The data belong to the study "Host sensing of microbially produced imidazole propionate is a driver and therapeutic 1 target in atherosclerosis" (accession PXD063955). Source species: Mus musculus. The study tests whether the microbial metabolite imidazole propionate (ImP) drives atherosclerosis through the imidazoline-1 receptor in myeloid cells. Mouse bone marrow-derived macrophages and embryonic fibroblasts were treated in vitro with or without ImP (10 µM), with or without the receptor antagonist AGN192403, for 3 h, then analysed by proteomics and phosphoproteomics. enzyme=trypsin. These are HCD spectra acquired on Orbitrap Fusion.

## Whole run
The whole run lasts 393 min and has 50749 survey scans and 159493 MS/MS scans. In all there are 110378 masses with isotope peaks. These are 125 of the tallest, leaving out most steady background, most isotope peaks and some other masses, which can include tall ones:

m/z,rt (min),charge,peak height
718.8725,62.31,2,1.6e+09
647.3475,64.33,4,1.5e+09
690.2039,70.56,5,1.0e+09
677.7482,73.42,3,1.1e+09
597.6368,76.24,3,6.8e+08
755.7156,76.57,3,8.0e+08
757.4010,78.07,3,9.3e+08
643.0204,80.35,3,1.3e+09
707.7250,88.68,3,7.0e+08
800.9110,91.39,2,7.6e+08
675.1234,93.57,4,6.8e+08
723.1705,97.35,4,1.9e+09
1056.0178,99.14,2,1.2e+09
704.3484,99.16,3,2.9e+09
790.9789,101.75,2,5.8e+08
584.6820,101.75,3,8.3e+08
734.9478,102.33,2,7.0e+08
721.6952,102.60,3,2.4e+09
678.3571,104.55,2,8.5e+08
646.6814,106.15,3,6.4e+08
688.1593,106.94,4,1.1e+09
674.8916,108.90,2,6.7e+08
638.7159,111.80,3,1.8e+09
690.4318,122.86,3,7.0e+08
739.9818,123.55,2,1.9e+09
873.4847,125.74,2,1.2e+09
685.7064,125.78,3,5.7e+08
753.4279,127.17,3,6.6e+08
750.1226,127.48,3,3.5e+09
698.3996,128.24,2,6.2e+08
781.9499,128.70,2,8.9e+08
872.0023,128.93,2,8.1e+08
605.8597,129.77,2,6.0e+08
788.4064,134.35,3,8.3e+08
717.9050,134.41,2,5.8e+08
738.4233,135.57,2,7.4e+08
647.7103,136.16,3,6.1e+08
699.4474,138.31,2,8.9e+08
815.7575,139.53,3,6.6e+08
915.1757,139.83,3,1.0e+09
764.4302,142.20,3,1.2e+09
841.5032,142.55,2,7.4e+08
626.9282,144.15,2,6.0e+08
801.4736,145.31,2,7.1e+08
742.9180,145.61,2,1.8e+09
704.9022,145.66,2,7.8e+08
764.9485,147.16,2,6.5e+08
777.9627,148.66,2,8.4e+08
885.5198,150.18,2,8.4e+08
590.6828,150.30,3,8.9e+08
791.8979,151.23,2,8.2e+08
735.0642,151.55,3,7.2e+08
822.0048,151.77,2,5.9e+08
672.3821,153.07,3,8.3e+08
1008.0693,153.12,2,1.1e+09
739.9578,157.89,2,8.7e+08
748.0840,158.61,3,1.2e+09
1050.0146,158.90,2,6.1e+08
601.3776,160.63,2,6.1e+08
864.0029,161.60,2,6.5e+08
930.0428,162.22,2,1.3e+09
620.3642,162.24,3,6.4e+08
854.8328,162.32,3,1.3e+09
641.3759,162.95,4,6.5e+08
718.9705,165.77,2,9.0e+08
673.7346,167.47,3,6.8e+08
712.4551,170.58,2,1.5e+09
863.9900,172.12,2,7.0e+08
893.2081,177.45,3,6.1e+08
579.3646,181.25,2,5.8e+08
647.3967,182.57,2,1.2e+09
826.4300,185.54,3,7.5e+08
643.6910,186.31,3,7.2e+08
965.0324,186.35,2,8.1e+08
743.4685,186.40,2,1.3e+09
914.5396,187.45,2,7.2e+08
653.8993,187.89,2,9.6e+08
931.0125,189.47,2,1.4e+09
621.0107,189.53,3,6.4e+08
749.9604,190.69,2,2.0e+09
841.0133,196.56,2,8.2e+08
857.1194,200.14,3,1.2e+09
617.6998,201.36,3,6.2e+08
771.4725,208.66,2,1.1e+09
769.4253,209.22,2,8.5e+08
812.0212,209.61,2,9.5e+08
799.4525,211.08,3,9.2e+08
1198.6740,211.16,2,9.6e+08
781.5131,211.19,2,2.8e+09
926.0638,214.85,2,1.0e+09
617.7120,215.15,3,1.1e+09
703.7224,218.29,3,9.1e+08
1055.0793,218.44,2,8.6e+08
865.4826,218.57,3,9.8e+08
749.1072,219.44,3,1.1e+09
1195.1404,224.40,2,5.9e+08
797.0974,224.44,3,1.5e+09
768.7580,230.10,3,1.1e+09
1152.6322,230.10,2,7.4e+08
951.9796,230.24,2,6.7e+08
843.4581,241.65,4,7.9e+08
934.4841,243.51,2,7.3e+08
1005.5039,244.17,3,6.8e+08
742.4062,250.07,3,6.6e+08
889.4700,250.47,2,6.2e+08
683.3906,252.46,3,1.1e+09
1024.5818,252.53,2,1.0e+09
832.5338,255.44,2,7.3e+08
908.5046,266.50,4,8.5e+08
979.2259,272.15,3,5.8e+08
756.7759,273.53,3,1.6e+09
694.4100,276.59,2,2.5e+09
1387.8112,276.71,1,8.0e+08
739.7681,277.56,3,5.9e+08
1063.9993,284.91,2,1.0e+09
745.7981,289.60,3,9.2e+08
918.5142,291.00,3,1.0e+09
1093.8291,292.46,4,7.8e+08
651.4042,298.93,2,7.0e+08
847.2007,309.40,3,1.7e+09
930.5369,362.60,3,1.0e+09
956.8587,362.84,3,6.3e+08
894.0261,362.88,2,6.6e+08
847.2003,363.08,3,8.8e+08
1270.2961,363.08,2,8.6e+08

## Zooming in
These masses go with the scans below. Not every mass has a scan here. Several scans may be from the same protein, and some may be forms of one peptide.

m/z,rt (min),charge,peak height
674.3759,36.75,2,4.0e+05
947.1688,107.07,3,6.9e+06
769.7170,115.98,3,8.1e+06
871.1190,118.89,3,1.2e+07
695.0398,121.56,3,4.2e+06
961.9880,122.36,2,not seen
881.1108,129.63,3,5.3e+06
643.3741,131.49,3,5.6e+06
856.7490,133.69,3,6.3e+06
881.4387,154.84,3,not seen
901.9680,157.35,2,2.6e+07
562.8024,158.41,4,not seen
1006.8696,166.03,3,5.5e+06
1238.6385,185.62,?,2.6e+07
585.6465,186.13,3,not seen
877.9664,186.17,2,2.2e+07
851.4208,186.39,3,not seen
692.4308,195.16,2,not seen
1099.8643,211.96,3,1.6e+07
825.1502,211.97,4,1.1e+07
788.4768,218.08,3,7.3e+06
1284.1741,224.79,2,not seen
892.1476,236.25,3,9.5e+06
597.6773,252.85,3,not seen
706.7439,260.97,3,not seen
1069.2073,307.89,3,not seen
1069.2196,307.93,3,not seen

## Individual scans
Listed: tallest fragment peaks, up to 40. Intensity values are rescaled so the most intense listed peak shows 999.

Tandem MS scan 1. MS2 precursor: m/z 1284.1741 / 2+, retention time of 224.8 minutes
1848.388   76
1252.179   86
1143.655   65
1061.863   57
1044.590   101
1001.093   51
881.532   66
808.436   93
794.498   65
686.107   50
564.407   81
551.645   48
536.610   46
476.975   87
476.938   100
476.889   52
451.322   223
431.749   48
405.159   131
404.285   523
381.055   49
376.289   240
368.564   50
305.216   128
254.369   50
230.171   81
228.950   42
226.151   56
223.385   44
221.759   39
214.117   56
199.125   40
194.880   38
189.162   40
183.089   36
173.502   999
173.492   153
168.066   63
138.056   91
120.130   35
Call: (tmtpro)-VPFC(cam)PM(ox)VGSEVYSTEIK(tmtpro)
Reliability: 99%
Source protein: RuvB-like 1 (Ruvbl1, P60122)
Interpreted peaks: 305.216 -> intact tag | 376.289 -> a1 | 404.285 -> b1 | 405.159 -> internal-PFC(cam) | 451.322 -> y1 | 564.407 -> y2 | 794.498 -> y4 | 808.436 -> b4 | 881.532 -> y5 | 1044.590 -> y6 | 1143.655 -> y7 | 1252.179 -> precursor-CH4SO 2+

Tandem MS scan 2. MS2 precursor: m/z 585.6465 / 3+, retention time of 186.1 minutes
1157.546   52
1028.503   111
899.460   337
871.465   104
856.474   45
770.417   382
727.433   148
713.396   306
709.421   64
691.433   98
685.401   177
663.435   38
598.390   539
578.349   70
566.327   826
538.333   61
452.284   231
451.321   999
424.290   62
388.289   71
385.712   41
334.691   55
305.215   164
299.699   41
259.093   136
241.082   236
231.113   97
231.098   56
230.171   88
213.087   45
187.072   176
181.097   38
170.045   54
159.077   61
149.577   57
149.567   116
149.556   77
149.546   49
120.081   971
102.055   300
Call: (tmtpro)-FNFGEEEFK(tmtpro)
Reliability: 99%
Source protein: ATP-dependent RNA helicase DDX1 (Ddx1, Q91VR5)
Interpreted peaks: 102.055 -> Imm-E | 120.081 -> Imm-F | 159.077 -> internal-GE-CO | 187.072 -> internal-GE | 231.098 -> internal-EE-CO | 241.082 -> internal-EE-H2O | 259.093 -> internal-EE | 299.699 -> y2 2+ | 305.215 -> intact tag | 424.290 -> a1 | 451.321 -> y1 | 452.284 -> b1 | 538.333 -> a2 | 566.327 -> b2 | 598.390 -> y2 | 685.401 -> a3 | 709.421 -> y3-H2O | 713.396 -> b3 | 727.433 -> y3 | 770.417 -> b4 | 856.474 -> y4 | 871.465 -> a5 | 899.460 -> b5 | 1028.503 -> b6 | 1157.546 -> b7

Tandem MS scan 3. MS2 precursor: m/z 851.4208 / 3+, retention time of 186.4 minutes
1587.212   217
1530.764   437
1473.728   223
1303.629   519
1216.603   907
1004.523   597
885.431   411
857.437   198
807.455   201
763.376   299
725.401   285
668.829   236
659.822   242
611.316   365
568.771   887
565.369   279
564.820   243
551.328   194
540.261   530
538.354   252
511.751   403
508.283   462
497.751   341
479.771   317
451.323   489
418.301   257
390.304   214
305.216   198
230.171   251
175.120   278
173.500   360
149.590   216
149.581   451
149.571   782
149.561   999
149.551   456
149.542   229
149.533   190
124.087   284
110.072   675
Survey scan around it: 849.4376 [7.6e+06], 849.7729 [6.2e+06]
Call: (tmtpro)-IFC(cam)C(cam)HGGLSPDLQSMEQIR
Reliability: 99%
Source protein: Serine/threonine-protein phosphatase PP1-alpha catalytic subunit (Ppp1ca, P62137) (or a close relative)
Interpreted peaks: 110.072 -> Imm-H | 175.120 -> y1 | 305.216 -> intact tag | 390.304 -> a1 | 418.301 -> b1 | 511.751 -> b5 2+ | 540.261 -> b6 2+ | 565.369 -> b2 | 568.771 -> b7 2+ | 659.822 -> b9-H2O 2+ | 668.829 -> b9 2+ | 725.401 -> b3 | 763.376 -> y6 | 857.437 -> a4 | 885.431 -> b4 | 1004.523 -> y8 | 1216.603 -> y10 | 1303.629 -> y11 | 1530.764 -> y14

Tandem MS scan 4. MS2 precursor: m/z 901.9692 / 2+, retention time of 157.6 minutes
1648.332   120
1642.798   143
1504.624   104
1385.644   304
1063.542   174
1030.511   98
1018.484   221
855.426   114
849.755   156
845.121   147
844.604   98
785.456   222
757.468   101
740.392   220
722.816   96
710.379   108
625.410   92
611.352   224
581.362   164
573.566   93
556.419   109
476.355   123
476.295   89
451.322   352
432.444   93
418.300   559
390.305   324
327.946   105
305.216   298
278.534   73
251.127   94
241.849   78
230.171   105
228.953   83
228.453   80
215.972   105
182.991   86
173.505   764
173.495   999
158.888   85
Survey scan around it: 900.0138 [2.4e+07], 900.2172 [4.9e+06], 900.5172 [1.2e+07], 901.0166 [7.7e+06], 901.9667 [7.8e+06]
Call: (tmtpro)-IYGFYDEC(cam)K(tmtpro)
Reliability: 99%
Source protein: Serine/threonine-protein phosphatase PP1-alpha catalytic subunit (Ppp1ca, P62137) (or a close relative)
Interpreted peaks: 305.216 -> intact tag | 390.305 -> a1 | 418.300 -> b1 | 451.322 -> y1 | 581.362 -> b2 | 611.352 -> y2 | 740.392 -> y3 | 785.456 -> b4 | 855.426 -> y4 | 1018.484 -> y5 | 1063.542 -> b6 | 1385.644 -> y8

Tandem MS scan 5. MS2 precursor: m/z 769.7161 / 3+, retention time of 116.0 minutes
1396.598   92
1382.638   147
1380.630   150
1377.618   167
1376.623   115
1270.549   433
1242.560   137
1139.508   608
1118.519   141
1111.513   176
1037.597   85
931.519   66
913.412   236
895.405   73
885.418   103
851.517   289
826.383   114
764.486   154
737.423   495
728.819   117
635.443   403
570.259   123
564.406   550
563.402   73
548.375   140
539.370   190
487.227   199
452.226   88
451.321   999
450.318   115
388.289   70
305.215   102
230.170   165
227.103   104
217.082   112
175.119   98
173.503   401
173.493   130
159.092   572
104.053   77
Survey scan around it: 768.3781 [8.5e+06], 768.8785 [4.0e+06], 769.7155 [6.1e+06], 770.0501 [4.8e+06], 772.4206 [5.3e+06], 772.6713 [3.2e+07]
Call: DNTRPGANSPEMWSEAIK(tmtpro)
Reliability: 99%
Source protein: ATP-dependent RNA helicase DDX1 (Ddx1, Q91VR5)
Interpreted peaks: 104.053 -> Imm-M | 159.092 -> Imm-W | 217.082 -> internal-SE | 227.103 -> internal-PE | 305.215 -> intact tag | 451.321 -> y1 | 487.227 -> b4 | 564.406 -> y2 | 570.259 -> b11 2+ | 635.443 -> y3 | 728.819 -> b13 2+ | 764.486 -> y4 | 826.383 -> b8 | 851.517 -> y5 | 885.418 -> a9 | 895.405 -> b9-H2O | 913.412 -> b9 | 1037.597 -> y6 | 1111.513 -> a11 | 1139.508 -> b11 | 1242.560 -> a12 | 1270.549 -> b12

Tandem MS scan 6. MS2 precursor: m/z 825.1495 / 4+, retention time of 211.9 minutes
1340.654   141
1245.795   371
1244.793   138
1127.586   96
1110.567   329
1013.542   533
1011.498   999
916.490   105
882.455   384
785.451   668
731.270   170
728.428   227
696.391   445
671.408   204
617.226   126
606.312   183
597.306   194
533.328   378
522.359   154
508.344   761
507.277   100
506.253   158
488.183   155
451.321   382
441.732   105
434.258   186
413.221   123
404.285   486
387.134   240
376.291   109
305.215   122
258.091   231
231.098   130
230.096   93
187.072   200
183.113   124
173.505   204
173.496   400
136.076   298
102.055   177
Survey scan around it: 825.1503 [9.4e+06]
Call: (tmtpro)-EVYEGEVTELTPC(cam)ETENPMGGYGK(tmtpro)
Reliability: 99%
Source protein: RuvB-like 1 (Ruvbl1, P60122)
Interpreted peaks: 102.055 -> Imm-E | 136.076 -> Imm-Y | 187.072 -> internal-EG | 230.096 -> internal-PC(cam)-CO | 231.098 -> internal-TE | 258.091 -> internal-PC(cam) | 305.215 -> intact tag | 387.134 -> internal-PC(cam)E | 434.258 -> b1 | 451.321 -> y1 | 488.183 -> internal-TPC(cam)E | 507.277 -> y7 2+ | 508.344 -> y2 | 533.328 -> b2 | 617.226 -> internal-PC(cam)ETE | 671.408 -> y3 | 696.391 -> b3 | 728.428 -> y4 | 731.270 -> internal-PC(cam)ETEN | 785.451 -> y5 | 882.455 -> b5 | 916.490 -> y6 | 1011.498 -> b6 | 1013.542 -> y7 | 1110.567 -> b7 | 1127.586 -> y8 | 1340.654 -> b9

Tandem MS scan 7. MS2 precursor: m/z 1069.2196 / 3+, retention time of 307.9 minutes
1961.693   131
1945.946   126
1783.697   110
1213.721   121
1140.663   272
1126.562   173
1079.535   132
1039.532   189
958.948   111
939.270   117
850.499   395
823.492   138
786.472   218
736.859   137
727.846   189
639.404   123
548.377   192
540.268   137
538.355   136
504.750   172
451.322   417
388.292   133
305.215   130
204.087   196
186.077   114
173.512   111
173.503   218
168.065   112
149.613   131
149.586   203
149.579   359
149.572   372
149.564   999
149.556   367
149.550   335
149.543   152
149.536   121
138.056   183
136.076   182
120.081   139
Call: (tmtpro)-TIEDFESMNTYLQTSPASVFTSK(tmtpro) via the M+1 peak
Reliability: 90%
Source protein: Arylamine N-acetyltransferase 2 (Nat2, P50295)
Interpreted peaks: 120.081 -> Imm-F | 136.076 -> Imm-Y | 305.215 -> intact tag | 451.322 -> y1 | 538.355 -> y2 | 639.404 -> y3 | 786.472 -> y4 | 1039.532 -> b6 | 1126.562 -> b7 | 1140.663 -> y8

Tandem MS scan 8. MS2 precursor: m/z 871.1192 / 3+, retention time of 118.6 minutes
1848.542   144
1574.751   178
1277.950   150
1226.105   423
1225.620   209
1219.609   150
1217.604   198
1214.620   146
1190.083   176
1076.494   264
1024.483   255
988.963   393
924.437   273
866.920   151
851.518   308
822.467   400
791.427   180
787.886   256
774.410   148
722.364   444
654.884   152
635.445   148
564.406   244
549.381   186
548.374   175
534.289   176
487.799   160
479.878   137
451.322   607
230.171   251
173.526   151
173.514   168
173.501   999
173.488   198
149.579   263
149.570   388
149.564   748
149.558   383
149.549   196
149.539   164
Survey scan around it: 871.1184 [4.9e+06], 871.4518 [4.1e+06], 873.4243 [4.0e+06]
Against scan 5, this peptide measures about 304.21 Da heavier. Recurring here: that scan's y1, y2, y3 and y5. Moved by the same mass, divided by the ion's charge: scan 5's b4 to 791.427, b11 2+ to 722.364, b12 to 1574.751.
Call: (tmtpro)-DNTRPGANSPEMWSEAIK(tmtpro)
Reliability: 99%
Source protein: ATP-dependent RNA helicase DDX1 (Ddx1, Q91VR5)
Interpreted peaks: 451.322 -> y1 | 534.289 -> b2 | 564.406 -> y2 | 635.445 -> y3 | 722.364 -> b11 2+ | 774.410 -> b4-NH3 | 787.886 -> b12 2+ | 791.427 -> b4 | 851.518 -> y5 | 924.437 -> b14 2+ | 988.963 -> b15 2+ | 1024.483 -> b16 2+ | 1574.751 -> b12

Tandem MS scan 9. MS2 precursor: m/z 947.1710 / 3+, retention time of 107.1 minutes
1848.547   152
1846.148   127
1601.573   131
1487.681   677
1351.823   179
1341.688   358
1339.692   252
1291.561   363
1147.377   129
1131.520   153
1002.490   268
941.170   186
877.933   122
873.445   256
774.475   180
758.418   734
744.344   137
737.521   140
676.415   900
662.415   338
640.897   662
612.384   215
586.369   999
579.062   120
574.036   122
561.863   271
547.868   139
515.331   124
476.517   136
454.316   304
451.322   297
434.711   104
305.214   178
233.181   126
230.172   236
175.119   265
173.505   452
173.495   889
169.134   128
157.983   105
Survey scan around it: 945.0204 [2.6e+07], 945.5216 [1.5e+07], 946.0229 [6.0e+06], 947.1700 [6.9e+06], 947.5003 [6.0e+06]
Call: (tmtpro)-K(tmtpro)GISQTGAPVC(cam)EEDGDAGLGIR via the M+1 peak
Reliability: 99%
Source protein: TP53-binding protein 1 (Tp53bp1, P70399)
Interpreted peaks: 175.119 -> y1 | 305.214 -> intact tag | 454.316 -> b3 2+ | 515.331 -> y5 | 561.863 -> b5 2+ | 586.369 -> y6 | 612.384 -> b6 2+ | 640.897 -> b7 2+ | 676.415 -> b8 2+ | 737.521 -> b1 | 744.344 -> y14 2+ | 758.418 -> y8 | 774.475 -> b10 2+ | 873.445 -> y9 | 941.170 -> precursor-NH3 3+ | 1002.490 -> y10 | 1131.520 -> y11 | 1291.561 -> y12 | 1351.823 -> b8 | 1487.681 -> y14

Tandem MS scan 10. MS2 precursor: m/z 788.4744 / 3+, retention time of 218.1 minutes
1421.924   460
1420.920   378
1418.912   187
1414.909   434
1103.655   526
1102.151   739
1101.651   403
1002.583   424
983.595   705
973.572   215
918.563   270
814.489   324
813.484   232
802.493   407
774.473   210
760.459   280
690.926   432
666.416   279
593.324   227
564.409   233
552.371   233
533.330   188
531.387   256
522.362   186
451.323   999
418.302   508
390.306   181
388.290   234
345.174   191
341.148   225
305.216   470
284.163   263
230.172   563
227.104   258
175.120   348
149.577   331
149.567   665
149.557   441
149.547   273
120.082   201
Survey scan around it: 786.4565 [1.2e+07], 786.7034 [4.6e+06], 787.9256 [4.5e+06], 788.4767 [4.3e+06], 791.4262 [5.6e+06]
Call: (tmtpro)-LLNDTSK(tmtpro)PVGLLLSER
Reliability: 90%
Source protein: BRCA2 and CDKN1A-interacting protein (Bccip, Q9CWI3)
Interpreted peaks: 175.120 -> y1 | 305.216 -> intact tag | 390.306 -> a1 | 418.302 -> b1 | 531.387 -> b2 | 690.926 -> b7 2+ | 760.459 -> b4 | 802.493 -> y12 2+ | 973.572 -> y15 2+ | 983.595 -> y9

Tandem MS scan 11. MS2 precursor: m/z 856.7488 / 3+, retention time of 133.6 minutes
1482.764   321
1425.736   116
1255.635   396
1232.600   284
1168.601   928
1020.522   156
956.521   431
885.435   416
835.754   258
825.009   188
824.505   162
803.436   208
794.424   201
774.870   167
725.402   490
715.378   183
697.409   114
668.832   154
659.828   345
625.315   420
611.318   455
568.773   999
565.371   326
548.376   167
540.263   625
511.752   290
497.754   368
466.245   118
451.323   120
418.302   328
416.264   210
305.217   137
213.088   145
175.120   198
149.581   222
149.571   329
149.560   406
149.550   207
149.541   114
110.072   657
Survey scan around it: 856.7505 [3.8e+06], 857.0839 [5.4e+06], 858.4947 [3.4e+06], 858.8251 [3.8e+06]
Compared with scan 3, this peptide measures about 15.98 Da heavier. The peaks in common include that scan's b2, b3, b4, b5 2+, b6 2+, b7 2+, b9 2+ and y1. Shifted by that mass: that scan's y8 to 1020.522, y10 to 1232.600.
Call: (tmtpro)-IFC(cam)C(cam)HGGLSPDLQSM(ox)EQIR
Reliability: 99%
Source protein: Serine/threonine-protein phosphatase PP1-alpha catalytic subunit (Ppp1ca, P62137) (or a close relative)
Interpreted peaks: 110.072 -> Imm-H | 175.120 -> y1 | 213.088 -> internal-PD | 305.217 -> intact tag | 416.264 -> y3 | 418.302 -> b1 | 511.752 -> b5 2+ | 540.263 -> b6 2+ | 565.371 -> b2 | 568.773 -> b7 2+ | 625.315 -> b8 2+ | 659.828 -> b9-H2O 2+ | 668.832 -> b9 2+ | 697.409 -> a3 | 715.378 -> y6-CH4SO | 725.402 -> b3 | 774.870 -> b11 2+ | 885.435 -> b4 | 956.521 -> y8-CH4SO | 1020.522 -> y8 | 1168.601 -> y10-CH4SO | 1232.600 -> y10 | 1255.635 -> y11-CH4SO | 1425.736 -> y13-CH4SO | 1482.764 -> y14-CH4SO

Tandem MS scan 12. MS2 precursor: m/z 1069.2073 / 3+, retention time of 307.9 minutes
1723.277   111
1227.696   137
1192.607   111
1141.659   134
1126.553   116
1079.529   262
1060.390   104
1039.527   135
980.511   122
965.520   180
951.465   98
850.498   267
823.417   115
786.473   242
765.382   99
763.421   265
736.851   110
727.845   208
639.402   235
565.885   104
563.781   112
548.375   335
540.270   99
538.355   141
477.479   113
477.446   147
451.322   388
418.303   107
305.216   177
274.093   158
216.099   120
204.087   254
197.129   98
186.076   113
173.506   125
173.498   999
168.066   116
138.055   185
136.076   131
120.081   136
Call: (tmtpro)-TIEDFESMNTYLQ(deam)TSPASVFTSK(tmtpro)
Reliability: 45%
Lower-ranked matches: (tmtpro)-TIEDFESMNTYLQTSPASVFTSK(tmtpro) via the M+1 peak (25%); (tmtpro)-TIEDFESMN(deam)TYLQTSPASVFTSK(tmtpro) (15%)
Source protein: Arylamine N-acetyltransferase 2 (Nat2, P50295)
Interpreted peaks, assuming the first: 120.081 -> Imm-F | 136.076 -> Imm-Y | 305.216 -> intact tag | 451.322 -> y1 | 538.355 -> y2 | 639.402 -> y3 | 763.421 -> b4 | 786.473 -> y4 | 1039.527 -> b6 | 1126.553 -> b7 | 1227.696 -> y9

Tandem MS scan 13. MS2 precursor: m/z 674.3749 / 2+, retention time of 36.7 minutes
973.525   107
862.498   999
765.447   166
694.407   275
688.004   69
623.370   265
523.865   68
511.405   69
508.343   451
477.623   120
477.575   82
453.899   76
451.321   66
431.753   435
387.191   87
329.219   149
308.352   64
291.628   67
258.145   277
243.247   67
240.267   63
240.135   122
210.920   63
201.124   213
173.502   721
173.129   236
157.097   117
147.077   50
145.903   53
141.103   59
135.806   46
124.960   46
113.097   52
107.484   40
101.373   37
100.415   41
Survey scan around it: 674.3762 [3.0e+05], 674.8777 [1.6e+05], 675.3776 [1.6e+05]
Call: (tmtpro)-FSDADGK(tmtpro)
Reliability: 98%
Source protein: E3 ubiquitin-protein ligase Rnf220 (Rnf220, Q6PDX6)
Interpreted peaks: 451.321 -> y1 | 508.343 -> y2 | 623.370 -> y3 | 694.407 -> y4

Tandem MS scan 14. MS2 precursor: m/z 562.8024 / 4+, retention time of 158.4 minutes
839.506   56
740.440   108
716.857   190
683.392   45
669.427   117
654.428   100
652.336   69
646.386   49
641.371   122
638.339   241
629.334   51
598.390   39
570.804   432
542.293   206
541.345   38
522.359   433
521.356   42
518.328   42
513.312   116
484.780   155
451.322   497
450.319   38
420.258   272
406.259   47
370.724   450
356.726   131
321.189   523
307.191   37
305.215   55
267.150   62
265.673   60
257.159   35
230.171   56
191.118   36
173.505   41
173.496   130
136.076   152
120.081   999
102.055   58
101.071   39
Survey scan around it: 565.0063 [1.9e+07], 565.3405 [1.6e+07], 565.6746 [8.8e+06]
Call: (tmtpro)-AHQVVEDGYEFFAK(tmtpro)
Reliability: 99%
Source protein: Serine/threonine-protein phosphatase PP1-alpha catalytic subunit (Ppp1ca, P62137) (or a close relative)
Interpreted peaks: 101.071 -> Imm-Q | 102.055 -> Imm-E | 120.081 -> Imm-F | 136.076 -> Imm-Y | 257.159 -> b2 2+ | 305.215 -> intact tag | 321.189 -> b3 2+ | 370.724 -> b4 2+ | 420.258 -> b5 2+ | 451.322 -> y1 | 484.780 -> b6 2+ | 513.312 -> b2 | 522.359 -> y2 | 542.293 -> b7 2+ | 570.804 -> b8 2+ | 641.371 -> b3 | 652.336 -> b9 2+ | 669.427 -> y3 | 716.857 -> b10 2+ | 740.440 -> b4 | 839.506 -> b5

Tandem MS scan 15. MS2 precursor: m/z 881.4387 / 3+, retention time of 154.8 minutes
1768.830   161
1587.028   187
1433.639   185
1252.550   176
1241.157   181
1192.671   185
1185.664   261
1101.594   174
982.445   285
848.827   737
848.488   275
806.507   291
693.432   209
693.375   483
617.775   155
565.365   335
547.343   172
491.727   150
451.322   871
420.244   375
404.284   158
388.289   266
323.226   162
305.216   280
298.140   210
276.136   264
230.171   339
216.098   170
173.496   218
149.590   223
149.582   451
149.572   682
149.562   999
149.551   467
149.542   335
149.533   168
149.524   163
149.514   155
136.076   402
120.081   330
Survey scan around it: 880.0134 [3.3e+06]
Call: (tmtpro)-N(deam)SSVC(cam)ENSSYFQQLQNK(tmtpro)
Reliability: 99%
Source protein: 7-methylguanosine phosphate-specific 5'-nucleotidase (Nt5c3b, Q3UFY7)
Interpreted peaks: 120.081 -> Imm-F | 136.076 -> Imm-Y | 305.216 -> intact tag | 420.244 -> b1 | 451.322 -> y1 | 565.365 -> y2 | 693.375 -> b4 | 693.432 -> y3 | 806.507 -> y4 | 982.445 -> b6 | 1192.671 -> y7-NH3 | 1252.550 -> b9-H2O | 1433.639 -> b10

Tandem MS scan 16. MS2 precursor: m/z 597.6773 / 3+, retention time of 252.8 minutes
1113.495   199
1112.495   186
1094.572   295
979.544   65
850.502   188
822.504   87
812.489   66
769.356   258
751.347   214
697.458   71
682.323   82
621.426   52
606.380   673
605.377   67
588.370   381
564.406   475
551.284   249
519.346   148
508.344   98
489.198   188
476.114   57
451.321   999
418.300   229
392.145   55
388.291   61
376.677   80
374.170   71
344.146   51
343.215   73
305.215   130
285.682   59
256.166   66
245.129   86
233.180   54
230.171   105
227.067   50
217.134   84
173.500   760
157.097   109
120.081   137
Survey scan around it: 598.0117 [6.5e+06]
Call: (tmtpro)-LTSPFEDVFK(tmtpro)
Reliability: 99%
Source protein: DNA polymerase alpha subunit B (Pola2, P33611)
Interpreted peaks: 120.081 -> Imm-F | 217.134 -> internal-PF-CO | 245.129 -> internal-PF | 305.215 -> intact tag | 344.146 -> internal-EDV | 374.170 -> internal-PFE | 392.145 -> internal-FED | 418.300 -> b1 | 451.321 -> y1 | 489.198 -> internal-PFED | 519.346 -> b2 | 588.370 -> b3-H2O | 606.380 -> b3 | 697.458 -> y3 | 812.489 -> y4 | 822.504 -> a5 | 850.502 -> b5 | 979.544 -> b6 | 1094.572 -> b7

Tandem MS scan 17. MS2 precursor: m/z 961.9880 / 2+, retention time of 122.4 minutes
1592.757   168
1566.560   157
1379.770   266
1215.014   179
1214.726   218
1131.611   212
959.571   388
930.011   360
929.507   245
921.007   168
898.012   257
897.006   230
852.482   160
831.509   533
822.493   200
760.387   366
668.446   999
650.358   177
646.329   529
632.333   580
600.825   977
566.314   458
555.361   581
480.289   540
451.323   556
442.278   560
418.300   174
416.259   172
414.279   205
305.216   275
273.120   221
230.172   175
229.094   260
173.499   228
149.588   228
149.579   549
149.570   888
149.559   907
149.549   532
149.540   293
Call: (tmtpro)-HILYQGDC(cam)VELQGS
Reliability: 99%
Source protein: 7-methylguanosine phosphate-specific 5'-nucleotidase (Nt5c3b, Q3UFY7)
Interpreted peaks: 273.120 -> y3-H2O | 305.216 -> intact tag | 414.279 -> a1 | 442.278 -> b1 | 555.361 -> b2 | 566.314 -> b7 2+ | 632.333 -> y6 | 646.329 -> b8 2+ | 668.446 -> b3 | 760.387 -> b10 2+ | 831.509 -> b4 | 959.571 -> b5 | 1131.611 -> b7

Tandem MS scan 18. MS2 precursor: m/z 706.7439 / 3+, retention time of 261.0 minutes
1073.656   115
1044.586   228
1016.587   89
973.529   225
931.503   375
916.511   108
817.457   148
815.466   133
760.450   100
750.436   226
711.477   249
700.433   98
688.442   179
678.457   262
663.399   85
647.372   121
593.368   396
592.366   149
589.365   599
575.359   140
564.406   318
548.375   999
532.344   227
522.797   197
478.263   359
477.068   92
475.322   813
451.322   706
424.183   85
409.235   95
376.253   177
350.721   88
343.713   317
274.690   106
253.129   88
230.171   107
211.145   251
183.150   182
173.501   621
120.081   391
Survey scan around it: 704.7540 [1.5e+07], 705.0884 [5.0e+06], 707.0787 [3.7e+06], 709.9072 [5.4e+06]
Call: (tmtpro)-AVPQDTGFSSLFLK(tmtpro)
Reliability: 99%
Source protein: Integrator complex subunit 1 (Ints1, Q6P4S8)
Interpreted peaks: 120.081 -> Imm-F | 376.253 -> b1 | 451.322 -> y1 | 475.322 -> b2 | 564.406 -> y2 | 700.433 -> b4 | 711.477 -> y3 | 815.466 -> b5 | 916.511 -> b6 | 973.529 -> b7

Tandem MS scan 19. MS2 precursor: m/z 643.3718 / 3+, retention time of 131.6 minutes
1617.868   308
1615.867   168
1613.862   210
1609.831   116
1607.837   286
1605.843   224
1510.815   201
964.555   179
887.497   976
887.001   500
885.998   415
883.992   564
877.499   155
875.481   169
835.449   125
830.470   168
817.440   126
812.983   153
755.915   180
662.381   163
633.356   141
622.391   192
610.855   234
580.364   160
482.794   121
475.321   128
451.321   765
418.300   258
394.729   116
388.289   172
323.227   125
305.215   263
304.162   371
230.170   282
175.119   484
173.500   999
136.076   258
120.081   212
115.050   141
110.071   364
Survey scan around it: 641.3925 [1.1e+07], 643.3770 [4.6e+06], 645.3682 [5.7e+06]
Call: (tmtpro)-IGFLNDK(tmtpro)VEER
Reliability: 99%
Source protein: 7-methylguanosine phosphate-specific 5'-nucleotidase (Nt5c3b, Q3UFY7)
Interpreted peaks: 120.081 -> Imm-F | 175.119 -> y1 | 304.162 -> y2 | 305.215 -> intact tag | 418.300 -> b1 | 475.321 -> b2 | 482.794 -> y5 2+ | 622.391 -> b3 | 662.381 -> internal-NDK(tmtpro) | 755.915 -> y10 2+ | 812.983 -> b9 2+ | 877.499 -> b10 2+ | 964.555 -> precursor 2+ | 1510.815 -> y10

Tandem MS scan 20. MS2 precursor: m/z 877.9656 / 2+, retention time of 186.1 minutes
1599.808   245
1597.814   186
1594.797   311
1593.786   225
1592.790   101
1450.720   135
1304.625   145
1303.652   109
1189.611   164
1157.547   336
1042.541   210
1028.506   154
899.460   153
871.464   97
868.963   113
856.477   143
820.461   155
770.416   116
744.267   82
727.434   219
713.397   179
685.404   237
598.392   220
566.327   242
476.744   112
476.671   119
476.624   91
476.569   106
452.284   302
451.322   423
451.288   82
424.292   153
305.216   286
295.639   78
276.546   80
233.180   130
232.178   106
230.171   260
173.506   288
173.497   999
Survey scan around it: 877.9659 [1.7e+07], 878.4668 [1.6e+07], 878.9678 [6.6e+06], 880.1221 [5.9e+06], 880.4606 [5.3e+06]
Same neutral mass as scan 2, at another charge and at about the same time. Shared peaks include scan 2's b4, b5, b6, b7, y1, y2, y3 and y4.
Call: (tmtpro)-FNFGEEEFK(tmtpro)
Reliability: 99%
Source protein: ATP-dependent RNA helicase DDX1 (Ddx1, Q91VR5)
Interpreted peaks: 305.216 -> intact tag | 424.292 -> a1 | 451.322 -> y1 | 452.284 -> b1 | 566.327 -> b2 | 598.392 -> y2 | 685.404 -> a3 | 713.397 -> b3 | 727.434 -> y3 | 770.416 -> b4 | 856.477 -> y4 | 868.963 -> precursor-H2O 2+ | 871.464 -> a5 | 899.460 -> b5 | 1028.506 -> b6 | 1042.541 -> y6 | 1157.547 -> b7 | 1189.611 -> y7 | 1303.652 -> y8 | 1304.625 -> b8

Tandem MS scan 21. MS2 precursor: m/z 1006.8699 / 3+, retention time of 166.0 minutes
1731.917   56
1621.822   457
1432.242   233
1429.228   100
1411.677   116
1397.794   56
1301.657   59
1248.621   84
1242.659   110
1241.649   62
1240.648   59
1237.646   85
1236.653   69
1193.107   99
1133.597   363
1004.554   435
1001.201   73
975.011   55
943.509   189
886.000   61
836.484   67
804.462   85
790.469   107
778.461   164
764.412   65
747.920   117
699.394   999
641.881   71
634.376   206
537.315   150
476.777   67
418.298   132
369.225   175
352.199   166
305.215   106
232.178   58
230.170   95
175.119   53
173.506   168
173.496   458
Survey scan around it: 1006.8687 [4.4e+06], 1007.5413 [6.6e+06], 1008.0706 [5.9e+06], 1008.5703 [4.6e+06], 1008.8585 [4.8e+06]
Call: (tmtpro)-LTDSK(tmtpro)EDPIYDEPEGLAPAPPR
Reliability: 99%
Source protein: Docking protein 1 (Dok1, P97465)
Interpreted peaks: 175.119 -> y1 | 305.215 -> intact tag | 352.199 -> y3-NH3 | 369.225 -> y3 | 418.298 -> b1 | 537.315 -> y5 | 634.376 -> b3 | 641.881 -> b6 2+ | 699.394 -> b7 2+ | 747.920 -> b8 2+ | 764.412 -> internal-DSK(tmtpro)E | 778.461 -> y8 | 804.462 -> b9 2+ | 886.000 -> b10 2+ | 943.509 -> b11 2+ | 1001.201 -> precursor-NH3 3+ | 1004.554 -> y10 | 1133.597 -> y11 | 1193.107 -> y19 2+ | 1241.649 -> b17 2+ | 1248.621 -> y12 | 1397.794 -> b7 | 1411.677 -> y13 | 1621.822 -> y15

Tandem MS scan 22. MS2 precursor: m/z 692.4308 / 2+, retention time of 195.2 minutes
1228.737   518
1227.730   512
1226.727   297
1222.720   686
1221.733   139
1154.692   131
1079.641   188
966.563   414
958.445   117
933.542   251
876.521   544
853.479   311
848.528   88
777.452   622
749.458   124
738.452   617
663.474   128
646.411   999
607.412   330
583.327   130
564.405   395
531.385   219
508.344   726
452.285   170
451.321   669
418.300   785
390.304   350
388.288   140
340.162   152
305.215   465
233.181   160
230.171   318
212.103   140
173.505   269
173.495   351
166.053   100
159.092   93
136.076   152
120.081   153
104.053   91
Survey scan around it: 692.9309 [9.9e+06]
Call: (tmtpro)-LLDMVGK(tmtpro)
Reliability: 99%
Source protein: GTP-binding protein Rheb (Rheb, Q921J2)
Interpreted peaks: 104.053 -> Imm-M | 305.215 -> intact tag | 390.304 -> a1 | 418.300 -> b1 | 451.321 -> y1 | 508.344 -> y2 | 531.385 -> b2 | 607.412 -> y3 | 646.411 -> b3 | 738.452 -> y4 | 749.458 -> a4 | 777.452 -> b4 | 848.528 -> a5 | 853.479 -> y5 | 876.521 -> b5 | 933.542 -> b6 | 966.563 -> y6

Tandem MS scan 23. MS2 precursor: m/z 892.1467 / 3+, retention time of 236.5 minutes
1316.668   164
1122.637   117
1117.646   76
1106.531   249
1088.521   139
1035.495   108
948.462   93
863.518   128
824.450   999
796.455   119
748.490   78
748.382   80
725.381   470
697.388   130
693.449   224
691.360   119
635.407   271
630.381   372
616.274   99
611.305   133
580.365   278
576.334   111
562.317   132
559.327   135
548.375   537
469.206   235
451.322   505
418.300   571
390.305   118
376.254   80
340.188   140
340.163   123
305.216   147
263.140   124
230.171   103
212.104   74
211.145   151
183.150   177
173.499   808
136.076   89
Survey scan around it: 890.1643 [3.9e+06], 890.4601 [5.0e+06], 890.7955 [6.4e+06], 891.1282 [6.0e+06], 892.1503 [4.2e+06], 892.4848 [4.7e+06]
Call: (tmtpro)-EQYVPNQEFINSDLLEK(tmtpro)
Reliability: 90%
Source protein: Arylamine N-acetyltransferase 2 (Nat2, P50295)
Interpreted peaks: 136.076 -> Imm-Y | 305.216 -> intact tag | 340.163 -> internal-PNQ | 451.322 -> y1 | 469.206 -> internal-PNQE | 562.317 -> b2 | 580.365 -> y2 | 616.274 -> internal-PNQEF | 693.449 -> y3 | 697.388 -> a3 | 725.381 -> b3 | 796.455 -> a4 | 824.450 -> b4 | 1122.637 -> y7

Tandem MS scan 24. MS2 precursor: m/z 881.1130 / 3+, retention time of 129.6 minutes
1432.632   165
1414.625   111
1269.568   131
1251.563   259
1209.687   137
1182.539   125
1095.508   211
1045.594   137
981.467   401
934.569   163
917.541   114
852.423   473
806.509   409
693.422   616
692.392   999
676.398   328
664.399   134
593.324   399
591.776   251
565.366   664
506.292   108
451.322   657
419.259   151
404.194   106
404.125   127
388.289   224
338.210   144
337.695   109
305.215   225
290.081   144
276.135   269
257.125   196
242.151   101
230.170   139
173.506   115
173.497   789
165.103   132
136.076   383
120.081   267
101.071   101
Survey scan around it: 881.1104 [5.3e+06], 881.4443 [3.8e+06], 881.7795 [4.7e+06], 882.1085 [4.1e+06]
Against scan 15, this peptide measures about 0.98 Da lighter. The peaks in common include scan 15's y1, y2, y3 and y4. Shifted by that mass: scan 15's b1 to 419.259, b4 to 692.392, b6 to 981.467, b10 to 1432.632.
Call: (tmtpro)-NSSVC(cam)ENSSYFQQLQNK(tmtpro)
Reliability: 99%
Source protein: 7-methylguanosine phosphate-specific 5'-nucleotidase (Nt5c3b, Q3UFY7)
Interpreted peaks: 101.071 -> Imm-Q | 120.081 -> Imm-F | 136.076 -> Imm-Y | 242.151 -> internal-QL | 257.125 -> internal-QQ | 276.135 -> internal-FQ | 290.081 -> internal-C(cam)E | 305.215 -> intact tag | 404.125 -> internal-C(cam)EN | 404.194 -> internal-FQQ | 419.259 -> b1 | 451.322 -> y1 | 506.292 -> b2 | 565.366 -> y2 | 593.324 -> b3 | 664.399 -> a4 | 676.398 -> y3-NH3 | 692.392 -> b4 | 693.422 -> y3 | 806.509 -> y4 | 852.423 -> b5 | 917.541 -> y5-NH3 | 934.569 -> y5 | 981.467 -> b6 | 1045.594 -> y6-NH3 | 1095.508 -> b7 | 1182.539 -> b8 | 1209.687 -> y7 | 1251.563 -> b9-H2O | 1269.568 -> b9 | 1414.625 -> b10-H2O | 1432.632 -> b10

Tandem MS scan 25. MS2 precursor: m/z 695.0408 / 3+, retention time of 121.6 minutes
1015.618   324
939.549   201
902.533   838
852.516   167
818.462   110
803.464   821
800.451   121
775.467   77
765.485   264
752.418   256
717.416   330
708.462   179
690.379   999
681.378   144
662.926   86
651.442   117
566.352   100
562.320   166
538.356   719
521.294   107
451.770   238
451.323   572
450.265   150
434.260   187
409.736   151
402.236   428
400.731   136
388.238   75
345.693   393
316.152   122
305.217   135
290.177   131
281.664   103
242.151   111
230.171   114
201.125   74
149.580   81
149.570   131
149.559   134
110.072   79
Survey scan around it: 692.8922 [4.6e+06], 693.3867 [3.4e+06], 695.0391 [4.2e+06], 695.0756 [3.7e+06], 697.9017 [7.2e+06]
Call: (tmtpro)-ESPVTVDAEVADDK(tmtpro)
Reliability: 99%
Source protein: TP53-binding protein 1 (Tp53bp1, P70399)
Interpreted peaks: 305.217 -> intact tag | 434.260 -> b1 | 451.323 -> y1 | 521.294 -> b2 | 566.352 -> y2 | 681.378 -> y3 | 717.416 -> b4 | 752.418 -> y4 | 800.451 -> b5-H2O | 818.462 -> b5
Further peaks fit a co-eluting peptide: (tmtpro)-EQQIVIQSSGGLSK(tmtpro), charge 3, m/z 694.74; its peaks: 538.356 -> y2 | 562.320 -> b2 | 651.442 -> y3 | 690.379 -> b3 | 708.462 -> y4 | 765.485 -> y5 | 803.464 -> b4 | 852.516 -> y6 | 902.533 -> b5 | 939.549 -> y7 | 1015.618 -> b6

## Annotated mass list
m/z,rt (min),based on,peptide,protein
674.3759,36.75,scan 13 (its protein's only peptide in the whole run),(tmtpro)-FSDADGK(tmtpro),Rnf220 (rests on one peptide)
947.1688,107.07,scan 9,(tmtpro)-K(tmtpro)GISQTGAPVC(cam)EEDGDAGLGIR via the M+1 peak,Tp53bp1
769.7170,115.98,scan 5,DNTRPGANSPEMWSEAIK(tmtpro),Ddx1
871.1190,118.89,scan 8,(tmtpro)-DNTRPGANSPEMWSEAIK(tmtpro),Ddx1
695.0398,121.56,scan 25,(tmtpro)-ESPVTVDAEVADDK(tmtpro),Tp53bp1
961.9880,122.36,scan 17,(tmtpro)-HILYQGDC(cam)VELQGS,Nt5c3b
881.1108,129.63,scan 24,(tmtpro)-NSSVC(cam)ENSSYFQQLQNK(tmtpro),Nt5c3b
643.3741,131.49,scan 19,(tmtpro)-IGFLNDK(tmtpro)VEER,Nt5c3b
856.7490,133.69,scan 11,(tmtpro)-IFC(cam)C(cam)HGGLSPDLQSM(ox)EQIR,Ppp1ca (or a close relative)
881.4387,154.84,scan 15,(tmtpro)-N(deam)SSVC(cam)ENSSYFQQLQNK(tmtpro),Nt5c3b
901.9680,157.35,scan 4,(tmtpro)-IYGFYDEC(cam)K(tmtpro),Ppp1ca (or a close relative)
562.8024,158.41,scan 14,(tmtpro)-AHQVVEDGYEFFAK(tmtpro),Ppp1ca (or a close relative)
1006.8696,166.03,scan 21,(tmtpro)-LTDSK(tmtpro)EDPIYDEPEGLAPAPPR,Dok1
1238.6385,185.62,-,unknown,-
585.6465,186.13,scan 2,(tmtpro)-FNFGEEEFK(tmtpro),Ddx1
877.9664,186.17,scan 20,(tmtpro)-FNFGEEEFK(tmtpro),Ddx1
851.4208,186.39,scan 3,(tmtpro)-IFC(cam)C(cam)HGGLSPDLQSMEQIR,Ppp1ca (or a close relative)
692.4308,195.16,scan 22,(tmtpro)-LLDMVGK(tmtpro),Rheb
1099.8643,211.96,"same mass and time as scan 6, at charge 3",(tmtpro)-EVYEGEVTELTPC(cam)ETENPMGGYGK(tmtpro),Ruvbl1
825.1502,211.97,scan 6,(tmtpro)-EVYEGEVTELTPC(cam)ETENPMGGYGK(tmtpro),Ruvbl1
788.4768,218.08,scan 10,(tmtpro)-LLNDTSK(tmtpro)PVGLLLSER,Bccip
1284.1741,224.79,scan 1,(tmtpro)-VPFC(cam)PM(ox)VGSEVYSTEIK(tmtpro),Ruvbl1
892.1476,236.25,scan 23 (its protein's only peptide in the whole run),(tmtpro)-EQYVPNQEFINSDLLEK(tmtpro),Nat2 (rests on one peptide)
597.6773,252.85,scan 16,(tmtpro)-LTSPFEDVFK(tmtpro),Pola2
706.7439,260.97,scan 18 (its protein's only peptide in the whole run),(tmtpro)-AVPQDTGFSSLFLK(tmtpro),Ints1 (rests on one peptide)
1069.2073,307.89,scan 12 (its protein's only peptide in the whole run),(tmtpro)-TIEDFESMNTYLQ(deam)TSPASVFTSK(tmtpro) (uncertain),Nat2 (rests on one peptide)
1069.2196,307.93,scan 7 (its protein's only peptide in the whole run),(tmtpro)-TIEDFESMNTYLQTSPASVFTSK(tmtpro) via the M+1 peak,Nat2 (rests on one peptide)

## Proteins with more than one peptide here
- Scans 1 and 6: 2 peptides of RuvB-like 1 (Ruvbl1, P60122). These scans cover residues 91-107 and 129-152 of its 456 residues.
- Scans 2, 5, 8 and 20: 2 peptides of ATP-dependent RNA helicase DDX1 (Ddx1, Q91VR5). These scans cover residues 240-248 and 473-490 of its 740 residues.
- Scans 3, 4, 11 and 14: 3 peptides of Serine/threonine-protein phosphatase PP1-alpha catalytic subunit (Ppp1ca, P62137). These scans cover residues 133-141, 169-187 and 247-260 of its 330 residues. Each could also come from a close relative.
- Scans 7, 12 and 23: 2 peptides of Arylamine N-acetyltransferase 2 (Nat2, P50295). These scans cover residues 167-183 and 198-220 of its 290 residues.
- Scans 9 and 25: 2 peptides of TP53-binding protein 1 (Tp53bp1, P70399). These scans cover residues 850-863 and 1362-1383 of its 1969 residues.
- Scans 15, 17, 19 and 24: 3 peptides of 7-methylguanosine phosphate-specific 5'-nucleotidase (Nt5c3b, Q3UFY7). These scans cover residues 206-222, 250-260 and 287-300 of its 300 residues.